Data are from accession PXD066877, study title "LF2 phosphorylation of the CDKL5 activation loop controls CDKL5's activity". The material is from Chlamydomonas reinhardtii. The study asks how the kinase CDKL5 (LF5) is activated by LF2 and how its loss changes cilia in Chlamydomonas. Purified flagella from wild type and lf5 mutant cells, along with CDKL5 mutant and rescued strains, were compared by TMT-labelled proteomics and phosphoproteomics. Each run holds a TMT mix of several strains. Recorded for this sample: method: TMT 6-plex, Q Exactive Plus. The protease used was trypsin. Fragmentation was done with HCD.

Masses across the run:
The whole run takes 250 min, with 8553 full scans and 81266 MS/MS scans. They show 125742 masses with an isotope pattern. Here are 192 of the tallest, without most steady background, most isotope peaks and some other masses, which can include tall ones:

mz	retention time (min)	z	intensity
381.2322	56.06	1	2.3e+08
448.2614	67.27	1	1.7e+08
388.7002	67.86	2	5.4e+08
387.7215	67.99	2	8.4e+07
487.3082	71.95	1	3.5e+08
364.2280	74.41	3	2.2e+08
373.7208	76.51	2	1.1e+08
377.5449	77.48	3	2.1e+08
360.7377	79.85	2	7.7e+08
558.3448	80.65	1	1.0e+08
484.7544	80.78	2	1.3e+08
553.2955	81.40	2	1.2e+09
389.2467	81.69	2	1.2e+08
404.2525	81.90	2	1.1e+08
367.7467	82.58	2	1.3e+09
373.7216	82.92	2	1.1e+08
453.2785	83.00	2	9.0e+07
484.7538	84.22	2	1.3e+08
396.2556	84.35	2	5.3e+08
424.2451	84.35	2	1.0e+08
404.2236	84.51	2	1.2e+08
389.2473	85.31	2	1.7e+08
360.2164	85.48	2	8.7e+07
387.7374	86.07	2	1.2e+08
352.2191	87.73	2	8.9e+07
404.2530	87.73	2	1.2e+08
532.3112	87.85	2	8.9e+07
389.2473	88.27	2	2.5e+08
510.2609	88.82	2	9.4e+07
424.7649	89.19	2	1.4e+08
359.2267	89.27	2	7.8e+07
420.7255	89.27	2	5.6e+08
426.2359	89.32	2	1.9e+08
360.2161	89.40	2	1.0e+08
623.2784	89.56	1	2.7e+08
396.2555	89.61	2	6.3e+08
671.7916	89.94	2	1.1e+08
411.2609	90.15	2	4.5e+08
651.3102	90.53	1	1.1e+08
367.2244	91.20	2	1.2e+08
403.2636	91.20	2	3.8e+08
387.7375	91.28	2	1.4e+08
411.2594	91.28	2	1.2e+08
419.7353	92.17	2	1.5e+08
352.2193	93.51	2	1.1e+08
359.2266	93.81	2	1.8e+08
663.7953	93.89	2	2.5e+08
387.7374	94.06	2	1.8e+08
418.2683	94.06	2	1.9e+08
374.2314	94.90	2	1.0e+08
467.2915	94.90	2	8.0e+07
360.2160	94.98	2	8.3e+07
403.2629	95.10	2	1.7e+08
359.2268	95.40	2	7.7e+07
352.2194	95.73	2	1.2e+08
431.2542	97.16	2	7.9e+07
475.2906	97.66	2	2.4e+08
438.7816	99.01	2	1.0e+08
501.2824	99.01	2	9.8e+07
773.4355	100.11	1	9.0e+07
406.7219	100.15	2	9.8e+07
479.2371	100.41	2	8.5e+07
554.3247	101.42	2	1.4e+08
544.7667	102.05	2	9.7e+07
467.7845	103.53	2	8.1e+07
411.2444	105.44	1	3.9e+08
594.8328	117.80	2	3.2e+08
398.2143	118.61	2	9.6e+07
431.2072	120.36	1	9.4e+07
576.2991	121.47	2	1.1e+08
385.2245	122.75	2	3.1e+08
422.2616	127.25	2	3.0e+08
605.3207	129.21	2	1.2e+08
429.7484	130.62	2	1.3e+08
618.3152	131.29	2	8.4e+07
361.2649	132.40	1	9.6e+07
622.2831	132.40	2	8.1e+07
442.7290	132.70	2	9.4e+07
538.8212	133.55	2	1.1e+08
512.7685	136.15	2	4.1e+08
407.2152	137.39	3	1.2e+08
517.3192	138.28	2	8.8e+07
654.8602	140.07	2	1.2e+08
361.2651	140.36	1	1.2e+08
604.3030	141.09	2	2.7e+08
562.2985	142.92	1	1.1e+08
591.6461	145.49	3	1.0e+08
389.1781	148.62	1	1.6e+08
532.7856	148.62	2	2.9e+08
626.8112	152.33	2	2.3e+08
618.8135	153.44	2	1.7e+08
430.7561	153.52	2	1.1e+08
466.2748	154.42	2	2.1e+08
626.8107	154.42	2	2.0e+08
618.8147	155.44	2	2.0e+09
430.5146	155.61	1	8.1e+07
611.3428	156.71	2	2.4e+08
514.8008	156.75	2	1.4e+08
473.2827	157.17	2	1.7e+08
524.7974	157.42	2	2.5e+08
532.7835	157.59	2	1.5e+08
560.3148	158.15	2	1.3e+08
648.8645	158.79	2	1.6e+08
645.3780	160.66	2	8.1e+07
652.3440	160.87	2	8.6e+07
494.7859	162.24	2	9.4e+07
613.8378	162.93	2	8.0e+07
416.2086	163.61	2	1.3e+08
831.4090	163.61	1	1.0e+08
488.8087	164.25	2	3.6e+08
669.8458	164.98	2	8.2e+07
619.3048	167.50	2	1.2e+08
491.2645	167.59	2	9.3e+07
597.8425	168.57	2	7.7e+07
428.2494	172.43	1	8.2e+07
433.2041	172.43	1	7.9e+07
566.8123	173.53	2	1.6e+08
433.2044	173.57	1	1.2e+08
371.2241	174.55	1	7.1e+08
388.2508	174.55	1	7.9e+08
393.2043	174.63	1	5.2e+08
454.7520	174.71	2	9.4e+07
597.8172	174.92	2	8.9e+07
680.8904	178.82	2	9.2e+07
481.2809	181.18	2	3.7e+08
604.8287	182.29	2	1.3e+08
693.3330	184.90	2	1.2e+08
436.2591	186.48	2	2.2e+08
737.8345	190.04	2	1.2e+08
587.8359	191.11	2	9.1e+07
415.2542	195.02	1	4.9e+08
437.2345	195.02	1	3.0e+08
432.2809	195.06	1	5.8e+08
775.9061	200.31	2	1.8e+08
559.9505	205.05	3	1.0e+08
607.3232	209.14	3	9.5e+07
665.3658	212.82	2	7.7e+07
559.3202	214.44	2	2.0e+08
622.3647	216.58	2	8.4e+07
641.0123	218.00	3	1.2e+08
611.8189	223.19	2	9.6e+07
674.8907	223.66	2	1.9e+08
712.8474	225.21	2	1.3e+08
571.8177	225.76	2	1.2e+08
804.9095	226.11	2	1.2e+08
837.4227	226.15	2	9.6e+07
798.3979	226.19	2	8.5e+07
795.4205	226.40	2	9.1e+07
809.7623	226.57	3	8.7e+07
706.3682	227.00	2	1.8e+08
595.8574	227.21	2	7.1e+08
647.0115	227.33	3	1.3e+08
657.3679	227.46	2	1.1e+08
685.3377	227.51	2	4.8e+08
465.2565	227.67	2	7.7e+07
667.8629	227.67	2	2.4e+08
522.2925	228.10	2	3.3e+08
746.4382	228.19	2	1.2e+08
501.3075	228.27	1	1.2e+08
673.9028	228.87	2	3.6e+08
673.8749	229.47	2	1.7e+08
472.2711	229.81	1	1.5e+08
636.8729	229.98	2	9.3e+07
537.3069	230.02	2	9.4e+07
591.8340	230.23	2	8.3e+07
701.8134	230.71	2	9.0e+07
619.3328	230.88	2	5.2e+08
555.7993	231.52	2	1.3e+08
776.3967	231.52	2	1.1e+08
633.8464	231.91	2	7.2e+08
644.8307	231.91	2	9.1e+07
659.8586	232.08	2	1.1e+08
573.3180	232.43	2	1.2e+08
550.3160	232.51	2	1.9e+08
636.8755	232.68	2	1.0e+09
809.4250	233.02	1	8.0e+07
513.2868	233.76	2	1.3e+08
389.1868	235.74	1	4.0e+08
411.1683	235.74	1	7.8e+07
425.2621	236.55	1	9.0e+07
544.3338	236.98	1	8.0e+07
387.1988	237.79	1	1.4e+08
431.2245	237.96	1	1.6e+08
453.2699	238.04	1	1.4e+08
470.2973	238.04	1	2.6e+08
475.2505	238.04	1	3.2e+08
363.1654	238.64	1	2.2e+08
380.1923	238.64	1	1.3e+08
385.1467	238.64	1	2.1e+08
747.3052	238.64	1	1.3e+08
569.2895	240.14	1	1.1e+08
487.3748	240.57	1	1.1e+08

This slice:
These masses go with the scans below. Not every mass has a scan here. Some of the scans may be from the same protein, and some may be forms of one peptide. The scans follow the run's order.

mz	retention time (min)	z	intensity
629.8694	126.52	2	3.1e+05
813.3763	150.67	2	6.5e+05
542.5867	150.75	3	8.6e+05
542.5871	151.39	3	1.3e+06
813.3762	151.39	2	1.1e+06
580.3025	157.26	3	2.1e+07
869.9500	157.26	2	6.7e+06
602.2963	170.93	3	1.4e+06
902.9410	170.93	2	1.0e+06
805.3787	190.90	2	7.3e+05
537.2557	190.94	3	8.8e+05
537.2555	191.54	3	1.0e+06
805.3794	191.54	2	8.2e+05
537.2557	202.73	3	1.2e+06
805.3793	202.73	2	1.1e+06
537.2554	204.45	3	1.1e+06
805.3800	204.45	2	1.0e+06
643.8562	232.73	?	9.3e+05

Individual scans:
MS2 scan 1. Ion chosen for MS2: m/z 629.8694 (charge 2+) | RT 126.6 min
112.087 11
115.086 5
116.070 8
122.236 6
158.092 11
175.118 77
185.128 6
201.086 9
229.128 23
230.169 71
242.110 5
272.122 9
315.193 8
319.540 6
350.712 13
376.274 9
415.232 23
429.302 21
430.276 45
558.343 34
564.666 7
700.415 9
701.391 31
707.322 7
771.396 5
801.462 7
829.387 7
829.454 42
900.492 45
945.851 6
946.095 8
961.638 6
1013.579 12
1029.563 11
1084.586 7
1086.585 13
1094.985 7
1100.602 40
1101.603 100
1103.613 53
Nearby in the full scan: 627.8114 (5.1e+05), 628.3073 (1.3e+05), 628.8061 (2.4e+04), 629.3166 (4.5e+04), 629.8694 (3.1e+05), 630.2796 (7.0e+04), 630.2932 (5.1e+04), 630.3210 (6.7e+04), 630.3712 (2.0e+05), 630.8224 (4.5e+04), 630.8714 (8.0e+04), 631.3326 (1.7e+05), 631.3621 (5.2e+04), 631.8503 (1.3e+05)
Peptide matches:
* K(tmt)AEAAEALAR [0.50]
* (tmt)-KAEAAEALAR [0.35]
Fragments explained for the first candidate: 175.118: y1, 230.169: intact tag, 900.492: b7, 430.276: y4, 829.454: b6, 558.343: b3, 701.391: y7, 415.232: b6^2, 229.128: y2-NH3, 429.302: b2, 350.712: b5^2, 1013.579: b8, 158.092: y1-NH3, 112.087: immonium R-NH3, 272.122: int. AEA, 700.415: b5, 201.086: int. AE, 801.462: a6, 185.128: int. AL

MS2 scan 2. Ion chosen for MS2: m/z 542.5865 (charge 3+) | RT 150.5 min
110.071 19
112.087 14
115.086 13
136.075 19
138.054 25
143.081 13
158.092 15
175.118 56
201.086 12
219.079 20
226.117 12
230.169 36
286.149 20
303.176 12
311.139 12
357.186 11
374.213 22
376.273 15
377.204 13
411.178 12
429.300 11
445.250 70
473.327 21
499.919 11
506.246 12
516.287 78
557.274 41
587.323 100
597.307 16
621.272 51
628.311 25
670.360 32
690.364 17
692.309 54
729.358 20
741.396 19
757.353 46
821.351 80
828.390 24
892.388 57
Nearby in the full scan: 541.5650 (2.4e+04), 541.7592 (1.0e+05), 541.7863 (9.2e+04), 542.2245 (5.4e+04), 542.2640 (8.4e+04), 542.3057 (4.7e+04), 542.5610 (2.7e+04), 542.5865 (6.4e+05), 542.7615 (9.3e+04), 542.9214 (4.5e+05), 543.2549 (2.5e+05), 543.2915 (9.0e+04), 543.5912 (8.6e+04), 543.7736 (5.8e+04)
Peptide matches:
* (tmt)-M(ox)EDAEAM(ox)AAAAQR [0.99]
Peaks accounted for: 587.323: y6, 821.351: b5, 516.287: y5, 445.250: y4, 892.388: b6, 175.118: y1, 692.309: b4, 621.272: b3, 757.353: b5-CH4SO, 557.274: b3-CH4SO, 230.169: intact tag, 670.360: y7-CH4SO, 628.311: b4-CH4SO, 828.390: b6-CH4SO, 374.213: y3, 219.079: int. AM(ox), 286.149: y2-NH3, 741.396: y8-CH4SO, 158.092: y1-NH3, 112.087: immonium R-NH3, 377.204: b1, 143.081: int. AA, 115.086: int. AA-CO, 506.246: b2, 303.176: y2, 201.086: int. AE, 357.186: y3-NH3

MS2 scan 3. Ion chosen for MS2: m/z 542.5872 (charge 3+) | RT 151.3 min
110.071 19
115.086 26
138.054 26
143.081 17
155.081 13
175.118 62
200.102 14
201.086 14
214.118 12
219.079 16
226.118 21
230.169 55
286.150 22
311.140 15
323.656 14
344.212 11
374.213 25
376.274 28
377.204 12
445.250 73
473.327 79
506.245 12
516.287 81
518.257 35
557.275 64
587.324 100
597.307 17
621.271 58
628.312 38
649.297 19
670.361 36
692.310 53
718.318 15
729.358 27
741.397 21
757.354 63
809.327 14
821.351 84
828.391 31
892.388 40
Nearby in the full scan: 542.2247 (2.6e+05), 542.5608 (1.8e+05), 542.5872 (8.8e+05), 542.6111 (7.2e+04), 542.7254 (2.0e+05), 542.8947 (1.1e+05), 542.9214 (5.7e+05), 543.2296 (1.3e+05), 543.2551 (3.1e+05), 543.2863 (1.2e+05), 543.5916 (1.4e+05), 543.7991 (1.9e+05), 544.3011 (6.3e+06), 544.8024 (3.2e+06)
The same precursor as scan 2. The peaks in common include that scan's b4, b5, b6, y1, y3, y4, y5 and y6.
Peptide matches:
* (tmt)-M(ox)EDAEAM(ox)AAAAQR [0.99]
Peaks accounted for: 587.324: y6, 821.351: b5, 516.287: y5, 445.250: y4, 557.275: b3-CH4SO, 757.354: b5-CH4SO, 175.118: y1, 621.271: b3, 230.169: intact tag, 692.310: b4, 892.388: b6, 628.312: b4-CH4SO, 670.361: y7-CH4SO, 828.391: b6-CH4SO, 115.086: int. AA-CO, 374.213: y3, 286.150: y2-NH3, 741.397: y8-CH4SO, 143.081: int. AA, 219.079: int. AM(ox), 201.086: int. AE, 200.102: int. AQ, 377.204: b1, 506.245: b2, 214.118: int. AAA

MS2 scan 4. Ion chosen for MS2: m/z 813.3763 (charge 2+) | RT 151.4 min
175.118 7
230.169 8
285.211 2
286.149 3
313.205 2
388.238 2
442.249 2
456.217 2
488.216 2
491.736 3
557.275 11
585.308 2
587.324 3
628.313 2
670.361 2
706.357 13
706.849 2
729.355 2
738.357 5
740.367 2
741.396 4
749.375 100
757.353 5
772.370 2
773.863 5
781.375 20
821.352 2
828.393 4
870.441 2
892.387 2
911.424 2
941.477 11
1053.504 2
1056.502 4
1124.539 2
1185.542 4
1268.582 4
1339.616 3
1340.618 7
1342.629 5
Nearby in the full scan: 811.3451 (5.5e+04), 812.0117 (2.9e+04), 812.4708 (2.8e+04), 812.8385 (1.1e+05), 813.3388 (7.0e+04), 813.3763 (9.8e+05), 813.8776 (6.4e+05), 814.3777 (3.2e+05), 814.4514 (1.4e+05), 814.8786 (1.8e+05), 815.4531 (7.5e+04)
Same neutral mass as scan 2, at another charge. Shared peaks include scan 2's b5, b6, y1 and y6.
Peptide matches:
* (tmt)-M(ox)EDAEAM(ox)AAAAQR [0.90]
Peaks accounted for: 781.375: p-CH4SO^2, 557.275: b3-CH4SO, 941.477: y10-CH4SO, 230.169: intact tag, 175.118: y1, 757.353: b5-CH4SO, 741.396: y8-CH4SO, 1185.542: y12-CH4SO, 828.393: b6-CH4SO, 1056.502: y11-CH4SO, 587.324: y6, 286.149: y2-NH3, 442.249: b2-CH4SO, 670.361: y7-CH4SO, 821.352: b5, 628.313: b4-CH4SO, 892.387: b6, 870.441: y9-CH4SO

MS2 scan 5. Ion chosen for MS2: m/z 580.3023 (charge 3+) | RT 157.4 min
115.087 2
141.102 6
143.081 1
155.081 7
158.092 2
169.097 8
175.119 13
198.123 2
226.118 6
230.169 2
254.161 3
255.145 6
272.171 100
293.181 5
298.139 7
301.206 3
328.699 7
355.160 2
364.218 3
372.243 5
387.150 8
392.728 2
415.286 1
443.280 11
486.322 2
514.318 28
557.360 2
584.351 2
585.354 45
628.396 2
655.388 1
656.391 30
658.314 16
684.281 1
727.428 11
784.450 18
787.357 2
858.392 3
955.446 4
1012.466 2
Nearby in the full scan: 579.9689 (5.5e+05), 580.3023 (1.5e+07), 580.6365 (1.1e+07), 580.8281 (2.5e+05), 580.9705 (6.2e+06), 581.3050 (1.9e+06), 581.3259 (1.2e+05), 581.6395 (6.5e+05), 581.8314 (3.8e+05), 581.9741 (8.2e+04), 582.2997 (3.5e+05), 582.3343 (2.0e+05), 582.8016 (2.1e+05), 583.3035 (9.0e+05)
Peptide matches:
* (tmt)-AAAAAAAGPAEPSSDPR [0.99]
Peaks accounted for: 272.171: y2, 585.354: b5, 656.391: b6, 514.318: b4, 784.450: b8, 658.314: y6, 175.119: y1, 727.428: b7, 443.280: b3, 169.097: int. PA, 387.150: int. PSSD, 155.081: int. GP, 298.139: int. PAE, 226.118: int. AGP, 255.145: y2-NH3, 141.102: int. PA-CO, 372.243: b2, 955.446: y9, 301.206: b1, 254.161: y2-H2O, 858.392: y8, 1012.466: y10, 557.360: a5, 787.357: y7, 230.169: intact tag, 355.160: int. GPAE, 628.396: a6, 486.322: a4, 115.087: int. AA-CO, 158.092: y1-NH3, 415.286: a3, 143.081: int. AA

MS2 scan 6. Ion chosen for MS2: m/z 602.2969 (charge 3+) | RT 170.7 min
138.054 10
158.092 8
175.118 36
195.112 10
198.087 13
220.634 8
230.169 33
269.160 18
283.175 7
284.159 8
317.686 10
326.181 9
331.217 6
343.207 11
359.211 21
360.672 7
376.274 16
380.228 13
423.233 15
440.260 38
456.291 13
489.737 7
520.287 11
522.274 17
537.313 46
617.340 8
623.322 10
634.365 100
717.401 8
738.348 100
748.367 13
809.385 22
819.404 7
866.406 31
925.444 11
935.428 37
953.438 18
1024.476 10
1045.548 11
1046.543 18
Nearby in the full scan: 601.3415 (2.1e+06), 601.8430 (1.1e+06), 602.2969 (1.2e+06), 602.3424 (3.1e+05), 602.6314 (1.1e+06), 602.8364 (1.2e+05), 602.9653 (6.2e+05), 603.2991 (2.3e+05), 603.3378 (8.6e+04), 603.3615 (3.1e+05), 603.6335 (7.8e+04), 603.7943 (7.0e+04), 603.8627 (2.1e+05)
Peptide matches:
* (tmt)-EYTDAGSAM(ox)PPPPAR [0.99]
Peaks accounted for: 738.348: b4, 634.365: y6, 537.313: y5, 440.260: y4, 935.428: b7-H2O, 175.118: y1, 230.169: intact tag, 866.406: b6, 809.385: b5, 359.211: b1, 953.438: b7, 269.160: y5^2, 522.274: b2, 423.233: y4-NH3, 520.287: y5-NH3, 925.444: a7, 343.207: y3, 1024.476: b8, 623.322: b3, 317.686: y6^2, 195.112: int. PP, 326.181: y3-NH3, 220.634: y4^2, 617.340: y6-NH3, 717.401: y7-CH4SO, 158.092: y1-NH3, 331.217: a1

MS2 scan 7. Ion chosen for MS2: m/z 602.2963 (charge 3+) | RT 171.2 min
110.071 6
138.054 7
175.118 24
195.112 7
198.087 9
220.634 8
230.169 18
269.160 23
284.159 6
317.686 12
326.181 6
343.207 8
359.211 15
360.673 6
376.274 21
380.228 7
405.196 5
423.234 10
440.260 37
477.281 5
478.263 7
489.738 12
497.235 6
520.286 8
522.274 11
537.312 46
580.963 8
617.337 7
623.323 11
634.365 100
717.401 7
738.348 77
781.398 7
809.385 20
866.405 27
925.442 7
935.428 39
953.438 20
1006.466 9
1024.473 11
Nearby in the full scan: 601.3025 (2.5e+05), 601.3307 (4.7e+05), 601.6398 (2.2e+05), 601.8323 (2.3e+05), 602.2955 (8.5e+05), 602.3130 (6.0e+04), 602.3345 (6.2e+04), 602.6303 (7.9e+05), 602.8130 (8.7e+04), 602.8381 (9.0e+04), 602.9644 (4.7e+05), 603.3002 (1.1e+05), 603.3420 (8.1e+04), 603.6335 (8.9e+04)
Same precursor as scan 6. The peaks in common include that scan's y1, y3, y4, y4^2, y5, y5^2, y6 and y6^2.
Peptide matches:
* (tmt)-EYTDAGSAM(ox)PPPPAR [0.99]
Peaks accounted for: 634.365: y6, 738.348: b4, 537.312: y5, 935.428: b7-H2O, 440.260: y4, 866.405: b6, 175.118: y1, 269.160: y5^2, 953.438: b7, 809.385: b5, 230.169: intact tag, 359.211: b1, 317.686: y6^2, 489.738: y10-H2O^2, 623.323: b3, 522.274: b2, 1024.473: b8, 423.234: y4-NH3, 1006.466: b8-H2O, 343.207: y3, 220.634: y4^2, 580.963: p-CH4SO^3, 520.286: y5-NH3, 717.401: y7-CH4SO, 195.112: int. PP, 781.398: y7, 617.337: y6-NH3, 925.442: a7, 326.181: y3-NH3

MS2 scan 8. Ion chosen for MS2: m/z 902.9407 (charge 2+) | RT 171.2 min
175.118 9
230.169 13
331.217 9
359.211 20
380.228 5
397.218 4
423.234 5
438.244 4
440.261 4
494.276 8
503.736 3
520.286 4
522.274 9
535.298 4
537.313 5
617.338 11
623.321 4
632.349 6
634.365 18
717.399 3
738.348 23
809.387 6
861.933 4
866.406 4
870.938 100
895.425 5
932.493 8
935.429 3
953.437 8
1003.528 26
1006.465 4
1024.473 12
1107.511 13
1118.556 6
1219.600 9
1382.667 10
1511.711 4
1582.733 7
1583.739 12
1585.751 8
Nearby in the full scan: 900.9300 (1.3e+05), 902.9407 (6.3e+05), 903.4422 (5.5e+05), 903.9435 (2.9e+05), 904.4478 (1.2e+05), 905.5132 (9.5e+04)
The same neutral mass as scan 7, in a different charge state and at about the same time. The peaks in common include that scan's b5, b6, b7, b8, y1, y4, y5 and y6.
Peptide matches:
* (tmt)-EYTDAGSAM(ox)PPPPAR [0.99]
Peaks accounted for: 870.938: p-CH4SO^2, 1003.528: y11-CH4SO, 738.348: b4, 359.211: b1, 634.365: y6, 230.169: intact tag, 1107.511: b9-CH4SO, 1024.473: b8, 617.338: y6-NH3, 1382.667: y14-CH4SO, 331.217: a1, 1219.600: y13-CH4SO, 522.274: b2, 175.118: y1, 494.276: a2, 953.437: b7, 932.493: y10-CH4SO, 809.387: b5, 1118.556: y12-CH4SO, 423.234: y4-NH3, 537.313: y5, 520.286: y5-NH3, 623.321: b3, 866.406: b6, 440.261: y4, 1006.465: b8-H2O, 935.429: b7-H2O, 717.399: y7-CH4SO

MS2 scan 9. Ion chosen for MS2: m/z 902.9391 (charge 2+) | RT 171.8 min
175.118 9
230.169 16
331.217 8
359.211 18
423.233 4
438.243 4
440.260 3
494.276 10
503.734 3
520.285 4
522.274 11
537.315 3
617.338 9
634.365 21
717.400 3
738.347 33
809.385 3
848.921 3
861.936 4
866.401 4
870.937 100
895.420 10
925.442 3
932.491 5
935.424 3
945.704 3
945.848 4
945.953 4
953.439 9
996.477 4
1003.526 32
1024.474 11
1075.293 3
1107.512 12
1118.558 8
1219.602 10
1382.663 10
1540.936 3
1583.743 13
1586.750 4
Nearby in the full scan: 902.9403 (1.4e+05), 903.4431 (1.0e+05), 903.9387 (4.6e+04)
The same precursor as scan 8. Recurring here: that scan's b5, b6, b7, b8, y1, y4, y5 and y6.
Peptide matches:
* (tmt)-EYTDAGSAM(ox)PPPPAR [0.99]
Peaks accounted for: 870.937: p-CH4SO^2, 738.347: b4, 1003.526: y11-CH4SO, 634.365: y6, 359.211: b1, 230.169: intact tag, 1107.512: b9-CH4SO, 1024.474: b8, 522.274: b2, 1382.663: y14-CH4SO, 494.276: a2, 1219.602: y13-CH4SO, 617.338: y6-NH3, 175.118: y1, 953.439: b7, 1118.558: y12-CH4SO, 331.217: a1, 932.491: y10-CH4SO, 520.285: y5-NH3, 996.477: a8, 423.233: y4-NH3, 866.401: b6, 440.260: y4, 537.315: y5, 935.424: b7-H2O, 925.442: a7, 809.385: b5, 717.400: y7-CH4SO

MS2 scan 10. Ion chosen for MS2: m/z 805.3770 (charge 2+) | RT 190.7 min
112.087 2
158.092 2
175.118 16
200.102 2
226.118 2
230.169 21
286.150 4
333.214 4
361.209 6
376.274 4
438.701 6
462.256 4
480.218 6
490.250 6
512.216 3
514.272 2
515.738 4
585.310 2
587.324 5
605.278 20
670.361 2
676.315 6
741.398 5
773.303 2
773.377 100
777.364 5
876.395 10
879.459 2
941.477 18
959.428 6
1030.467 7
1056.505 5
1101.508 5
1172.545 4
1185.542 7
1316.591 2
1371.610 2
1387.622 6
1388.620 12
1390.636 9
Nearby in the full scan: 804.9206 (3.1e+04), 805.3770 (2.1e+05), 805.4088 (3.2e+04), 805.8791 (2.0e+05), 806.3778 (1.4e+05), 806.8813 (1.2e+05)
Compared with scan 2, the neutral mass is about 16.00 Da lighter. Shared peaks include scan 2's y1 and y6. Shifted by that mass: that scan's b1 to 361.209, b2 to 490.250, b3 to 605.278, b4 to 676.315, b6 to 876.395.
Peptide matches:
* (tmt)-MEDAEAM(ox)AAAAQR [0.99]
Peaks accounted for: 773.377: p-CH4SO^2, 230.169: intact tag, 605.278: b3, 941.477: y10-CH4SO, 175.118: y1, 876.395: b6, 1185.542: y12-CH4SO, 1030.467: b8-CH4SO, 959.428: b7-CH4SO, 361.209: b1, 490.250: b2, 676.315: b4, 1101.508: b9-CH4SO, 587.324: y6, 741.398: y8-CH4SO, 1056.505: y11-CH4SO, 1172.545: b10-CH4SO, 462.256: a2, 333.214: a1, 286.150: y2-NH3, 670.361: y7-CH4SO, 112.087: immonium R-NH3, 158.092: y1-NH3

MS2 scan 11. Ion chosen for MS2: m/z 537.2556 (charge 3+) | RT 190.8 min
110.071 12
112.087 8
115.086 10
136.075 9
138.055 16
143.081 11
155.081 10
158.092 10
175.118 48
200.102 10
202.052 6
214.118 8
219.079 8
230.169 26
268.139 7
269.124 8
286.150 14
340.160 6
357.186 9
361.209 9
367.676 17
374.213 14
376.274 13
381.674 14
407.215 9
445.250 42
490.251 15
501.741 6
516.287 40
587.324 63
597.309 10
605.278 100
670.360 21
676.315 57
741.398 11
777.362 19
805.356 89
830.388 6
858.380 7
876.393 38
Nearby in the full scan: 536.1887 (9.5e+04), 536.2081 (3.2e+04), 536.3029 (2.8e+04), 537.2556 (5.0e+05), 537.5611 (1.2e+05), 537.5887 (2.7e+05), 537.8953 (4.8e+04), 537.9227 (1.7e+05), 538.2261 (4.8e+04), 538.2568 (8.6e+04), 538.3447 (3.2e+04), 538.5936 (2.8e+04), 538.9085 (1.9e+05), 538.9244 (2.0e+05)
The same neutral mass as scan 10, at another charge and at about the same time. Recurring here: that scan's b1, b2, b3, b4, b6, y1 and y6.
Peptide matches:
* (tmt)-MEDAEAM(ox)AAAAQR [0.99]
Peaks accounted for: 605.278: b3, 805.356: b5, 587.324: y6, 676.315: b4, 175.118: y1, 445.250: y4, 516.287: y5, 876.393: b6, 230.169: intact tag, 670.360: y7-CH4SO, 777.362: a5, 490.251: b2, 374.213: y3, 286.150: y2-NH3, 143.081: int. AA, 741.398: y8-CH4SO, 115.086: int. AA-CO, 158.092: y1-NH3, 200.102: int. AQ, 361.209: b1, 357.186: y3-NH3, 214.118: int. AAA, 219.079: int. AM(ox), 112.087: immonium R-NH3, 858.380: b6-H2O

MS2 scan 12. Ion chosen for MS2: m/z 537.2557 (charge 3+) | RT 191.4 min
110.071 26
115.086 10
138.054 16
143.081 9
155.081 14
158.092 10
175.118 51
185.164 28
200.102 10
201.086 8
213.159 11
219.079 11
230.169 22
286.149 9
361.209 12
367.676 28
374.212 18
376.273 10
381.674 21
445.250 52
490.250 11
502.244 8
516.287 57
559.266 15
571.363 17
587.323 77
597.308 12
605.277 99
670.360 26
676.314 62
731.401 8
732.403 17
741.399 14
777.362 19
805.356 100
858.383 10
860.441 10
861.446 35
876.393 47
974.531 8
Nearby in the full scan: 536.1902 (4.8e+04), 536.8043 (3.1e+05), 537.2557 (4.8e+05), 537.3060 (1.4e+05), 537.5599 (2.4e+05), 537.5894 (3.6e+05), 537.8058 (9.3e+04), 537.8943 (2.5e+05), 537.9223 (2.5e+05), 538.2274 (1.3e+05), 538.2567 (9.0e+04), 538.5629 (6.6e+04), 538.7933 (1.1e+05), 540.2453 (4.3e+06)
The same precursor as scan 11. Shared peaks include scan 11's b4, b5, b6, y1, y3, y4, y5 and y6.
Peptide matches:
* (tmt)-MEDAEAM(ox)AAAAQR [0.99]
Peaks accounted for: 805.356: b5, 605.277: b3, 587.323: y6, 676.314: b4, 516.287: y5, 445.250: y4, 175.118: y1, 876.393: b6, 670.360: y7-CH4SO, 230.169: intact tag, 777.362: a5, 374.212: y3, 741.399: y8-CH4SO, 361.209: b1, 490.250: b2, 219.079: int. AM(ox), 858.383: b6-H2O, 158.092: y1-NH3, 200.102: int. AQ, 115.086: int. AA-CO, 143.081: int. AA, 286.149: y2-NH3, 201.086: int. AE

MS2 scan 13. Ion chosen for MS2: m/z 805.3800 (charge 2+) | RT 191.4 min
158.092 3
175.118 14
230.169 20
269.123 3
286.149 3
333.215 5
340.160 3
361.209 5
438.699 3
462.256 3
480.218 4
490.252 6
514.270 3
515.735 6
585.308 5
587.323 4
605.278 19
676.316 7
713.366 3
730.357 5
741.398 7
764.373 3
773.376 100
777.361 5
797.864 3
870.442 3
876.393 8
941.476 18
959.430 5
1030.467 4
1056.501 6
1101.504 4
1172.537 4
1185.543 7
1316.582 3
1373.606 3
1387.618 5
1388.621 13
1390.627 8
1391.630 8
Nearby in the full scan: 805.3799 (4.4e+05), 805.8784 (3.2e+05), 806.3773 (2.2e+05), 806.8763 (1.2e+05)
The same neutral mass as scan 12, at another charge and at about the same time. Shared peaks include scan 12's b1, b2, b3, b4, b6, y1 and y6.
Peptide matches:
* (tmt)-MEDAEAM(ox)AAAAQR [0.99]
Peaks accounted for: 773.376: p-CH4SO^2, 230.169: intact tag, 605.278: b3, 941.476: y10-CH4SO, 175.118: y1, 876.393: b6, 1185.543: y12-CH4SO, 741.398: y8-CH4SO, 676.316: b4, 1056.501: y11-CH4SO, 490.252: b2, 361.209: b1, 959.430: b7-CH4SO, 333.215: a1, 1101.504: b9-CH4SO, 1172.537: b10-CH4SO, 587.323: y6, 1030.467: b8-CH4SO, 158.092: y1-NH3, 870.442: y9-CH4SO, 286.149: y2-NH3, 462.256: a2

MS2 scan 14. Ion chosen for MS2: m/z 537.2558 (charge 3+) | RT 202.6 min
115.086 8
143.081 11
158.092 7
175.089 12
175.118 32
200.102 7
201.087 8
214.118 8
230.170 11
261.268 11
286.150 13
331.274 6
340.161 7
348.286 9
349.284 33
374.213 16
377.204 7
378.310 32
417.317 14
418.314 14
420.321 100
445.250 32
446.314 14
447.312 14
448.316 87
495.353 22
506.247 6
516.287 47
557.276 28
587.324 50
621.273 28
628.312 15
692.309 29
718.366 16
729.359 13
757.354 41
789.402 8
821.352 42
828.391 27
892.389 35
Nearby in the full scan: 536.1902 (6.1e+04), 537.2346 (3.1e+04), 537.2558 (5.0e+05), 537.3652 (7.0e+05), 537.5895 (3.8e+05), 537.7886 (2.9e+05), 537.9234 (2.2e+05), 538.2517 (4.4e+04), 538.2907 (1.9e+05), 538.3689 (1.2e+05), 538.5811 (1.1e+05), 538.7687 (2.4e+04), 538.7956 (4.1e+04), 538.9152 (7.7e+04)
Same precursor as scan 12, but 11 min later. A modification may sit on another residue here, which would move the fragments between the two sites. Recurring here: scan 12's y1, y3, y4, y5 and y6.
Peptide matches:
* (tmt)-M(ox)EDAEAMAAAAQR [0.99]
Peaks accounted for: 587.324: y6, 516.287: y5, 821.352: b5, 757.354: b5-CH4SO, 892.389: b6, 445.250: y4, 175.118: y1, 692.309: b4, 557.276: b3-CH4SO, 621.273: b3, 828.391: b6-CH4SO, 718.366: y7, 374.213: y3, 628.312: b4-CH4SO, 286.150: y2-NH3, 143.081: int. AA, 230.170: intact tag, 789.402: y8, 214.118: int. AAA, 201.087: int. AE, 115.086: int. AA-CO, 158.092: y1-NH3, 200.102: int. AQ, 377.204: b1, 506.247: b2

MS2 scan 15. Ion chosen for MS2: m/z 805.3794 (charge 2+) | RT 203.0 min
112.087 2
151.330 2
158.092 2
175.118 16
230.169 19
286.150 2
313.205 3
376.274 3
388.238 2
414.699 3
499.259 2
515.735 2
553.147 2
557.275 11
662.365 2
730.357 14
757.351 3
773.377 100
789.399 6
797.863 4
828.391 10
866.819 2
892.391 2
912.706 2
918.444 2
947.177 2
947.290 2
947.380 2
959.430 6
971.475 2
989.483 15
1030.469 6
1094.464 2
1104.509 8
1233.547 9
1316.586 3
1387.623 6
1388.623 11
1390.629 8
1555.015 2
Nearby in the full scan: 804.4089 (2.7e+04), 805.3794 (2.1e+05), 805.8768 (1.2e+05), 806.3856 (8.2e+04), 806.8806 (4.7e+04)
Same neutral mass as scan 14, at another charge and at about the same time. Shared peaks include scan 14's b6, y1 and y8.
Peptide matches:
* (tmt)-M(ox)EDAEAMAAAAQR [0.99]
Peaks accounted for: 773.377: p-CH4SO^2, 230.169: intact tag, 175.118: y1, 989.483: y10, 557.275: b3-CH4SO, 828.391: b6-CH4SO, 1233.547: y12, 1104.509: y11, 789.399: y8, 959.430: b7-CH4SO, 1030.469: b8-CH4SO, 757.351: b5-CH4SO, 112.087: immonium R-NH3, 892.391: b6, 286.150: y2-NH3, 499.259: y5-NH3, 1094.464: b8, 158.092: y1-NH3, 918.444: y9, 971.475: y10-H2O

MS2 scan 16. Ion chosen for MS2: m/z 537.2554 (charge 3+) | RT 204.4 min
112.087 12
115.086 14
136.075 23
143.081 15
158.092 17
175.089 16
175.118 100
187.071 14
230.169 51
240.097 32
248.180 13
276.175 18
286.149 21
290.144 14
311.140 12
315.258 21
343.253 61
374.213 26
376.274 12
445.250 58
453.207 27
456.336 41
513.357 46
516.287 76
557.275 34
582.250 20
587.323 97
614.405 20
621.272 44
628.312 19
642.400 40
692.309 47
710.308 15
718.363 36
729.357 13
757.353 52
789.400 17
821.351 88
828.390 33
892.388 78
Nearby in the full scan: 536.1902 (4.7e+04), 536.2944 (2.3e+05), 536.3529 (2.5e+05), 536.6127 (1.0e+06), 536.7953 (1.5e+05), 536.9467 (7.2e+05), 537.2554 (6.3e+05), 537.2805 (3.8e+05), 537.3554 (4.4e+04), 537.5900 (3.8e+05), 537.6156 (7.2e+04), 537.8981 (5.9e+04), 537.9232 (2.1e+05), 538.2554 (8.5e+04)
The same neutral mass as scan 15, in a different charge state. Recurring here: that scan's b6, y1 and y8.
Peptide matches:
* (tmt)-M(ox)EDAEAMAAAAQR [0.99]
Peaks accounted for: 175.118: y1, 587.323: y6, 821.351: b5, 892.388: b6, 516.287: y5, 445.250: y4, 757.353: b5-CH4SO, 230.169: intact tag, 692.309: b4, 621.272: b3, 718.363: y7, 557.275: b3-CH4SO, 828.390: b6-CH4SO, 374.213: y3, 286.149: y2-NH3, 628.312: b4-CH4SO, 158.092: y1-NH3, 789.400: y8, 143.081: int. AA, 115.086: int. AA-CO, 187.071: int. DA, 112.087: immonium R-NH3
Another precursor seems to contribute: (tmt)-IIGEQQQEYDR (3+, m/z 536.61): 290.144: y2, 453.207: y3, 456.336: b2, 513.357: b3, 582.250: y4, 642.400: b4, 710.308: y5

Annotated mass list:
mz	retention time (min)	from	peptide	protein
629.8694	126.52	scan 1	K(tmt)AEAAEALAR (site uncertain)	Uncharacterized protein (A0A2K3DDM6)
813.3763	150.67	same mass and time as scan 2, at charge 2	(tmt)-M(ox)EDAEAM(ox)AAAAQR	Uncharacterized protein (A0A2K3DDM6)
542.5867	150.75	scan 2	(tmt)-M(ox)EDAEAM(ox)AAAAQR	Uncharacterized protein (A0A2K3DDM6)
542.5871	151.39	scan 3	(tmt)-M(ox)EDAEAM(ox)AAAAQR	Uncharacterized protein (A0A2K3DDM6)
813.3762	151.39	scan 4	(tmt)-M(ox)EDAEAM(ox)AAAAQR	Uncharacterized protein (A0A2K3DDM6)
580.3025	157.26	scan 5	(tmt)-AAAAAAAGPAEPSSDPR	Uncharacterized protein (A0A2K3DDM6)
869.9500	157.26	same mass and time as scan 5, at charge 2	(tmt)-AAAAAAAGPAEPSSDPR	Uncharacterized protein (A0A2K3DDM6)
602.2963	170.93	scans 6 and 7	(tmt)-EYTDAGSAM(ox)PPPPAR	Uncharacterized protein (A0A2K3DDM6)
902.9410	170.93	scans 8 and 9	(tmt)-EYTDAGSAM(ox)PPPPAR	Uncharacterized protein (A0A2K3DDM6)
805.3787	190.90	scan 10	(tmt)-MEDAEAM(ox)AAAAQR	Uncharacterized protein (A0A2K3DDM6)
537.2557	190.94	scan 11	(tmt)-MEDAEAM(ox)AAAAQR	Uncharacterized protein (A0A2K3DDM6)
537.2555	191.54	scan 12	(tmt)-MEDAEAM(ox)AAAAQR	Uncharacterized protein (A0A2K3DDM6)
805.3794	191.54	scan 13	(tmt)-MEDAEAM(ox)AAAAQR	Uncharacterized protein (A0A2K3DDM6)
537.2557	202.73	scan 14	(tmt)-M(ox)EDAEAMAAAAQR	Uncharacterized protein (A0A2K3DDM6)
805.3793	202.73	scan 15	(tmt)-M(ox)EDAEAMAAAAQR	Uncharacterized protein (A0A2K3DDM6)
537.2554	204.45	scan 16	(tmt)-M(ox)EDAEAMAAAAQR	Uncharacterized protein (A0A2K3DDM6)
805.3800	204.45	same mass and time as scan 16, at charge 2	(tmt)-M(ox)EDAEAMAAAAQR	Uncharacterized protein (A0A2K3DDM6)
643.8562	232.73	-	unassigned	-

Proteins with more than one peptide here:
- Scans 1, 2, 3, 4, 5, 6, 7, 8, 9, 10, 11, 12, 13, 14, 15 and 16: 4 peptides of Uncharacterized protein (CHLRE_09g389150v5, A0A2K3DDM6). These scans cover residues 266-303 and 432-448 of its 1287 residues.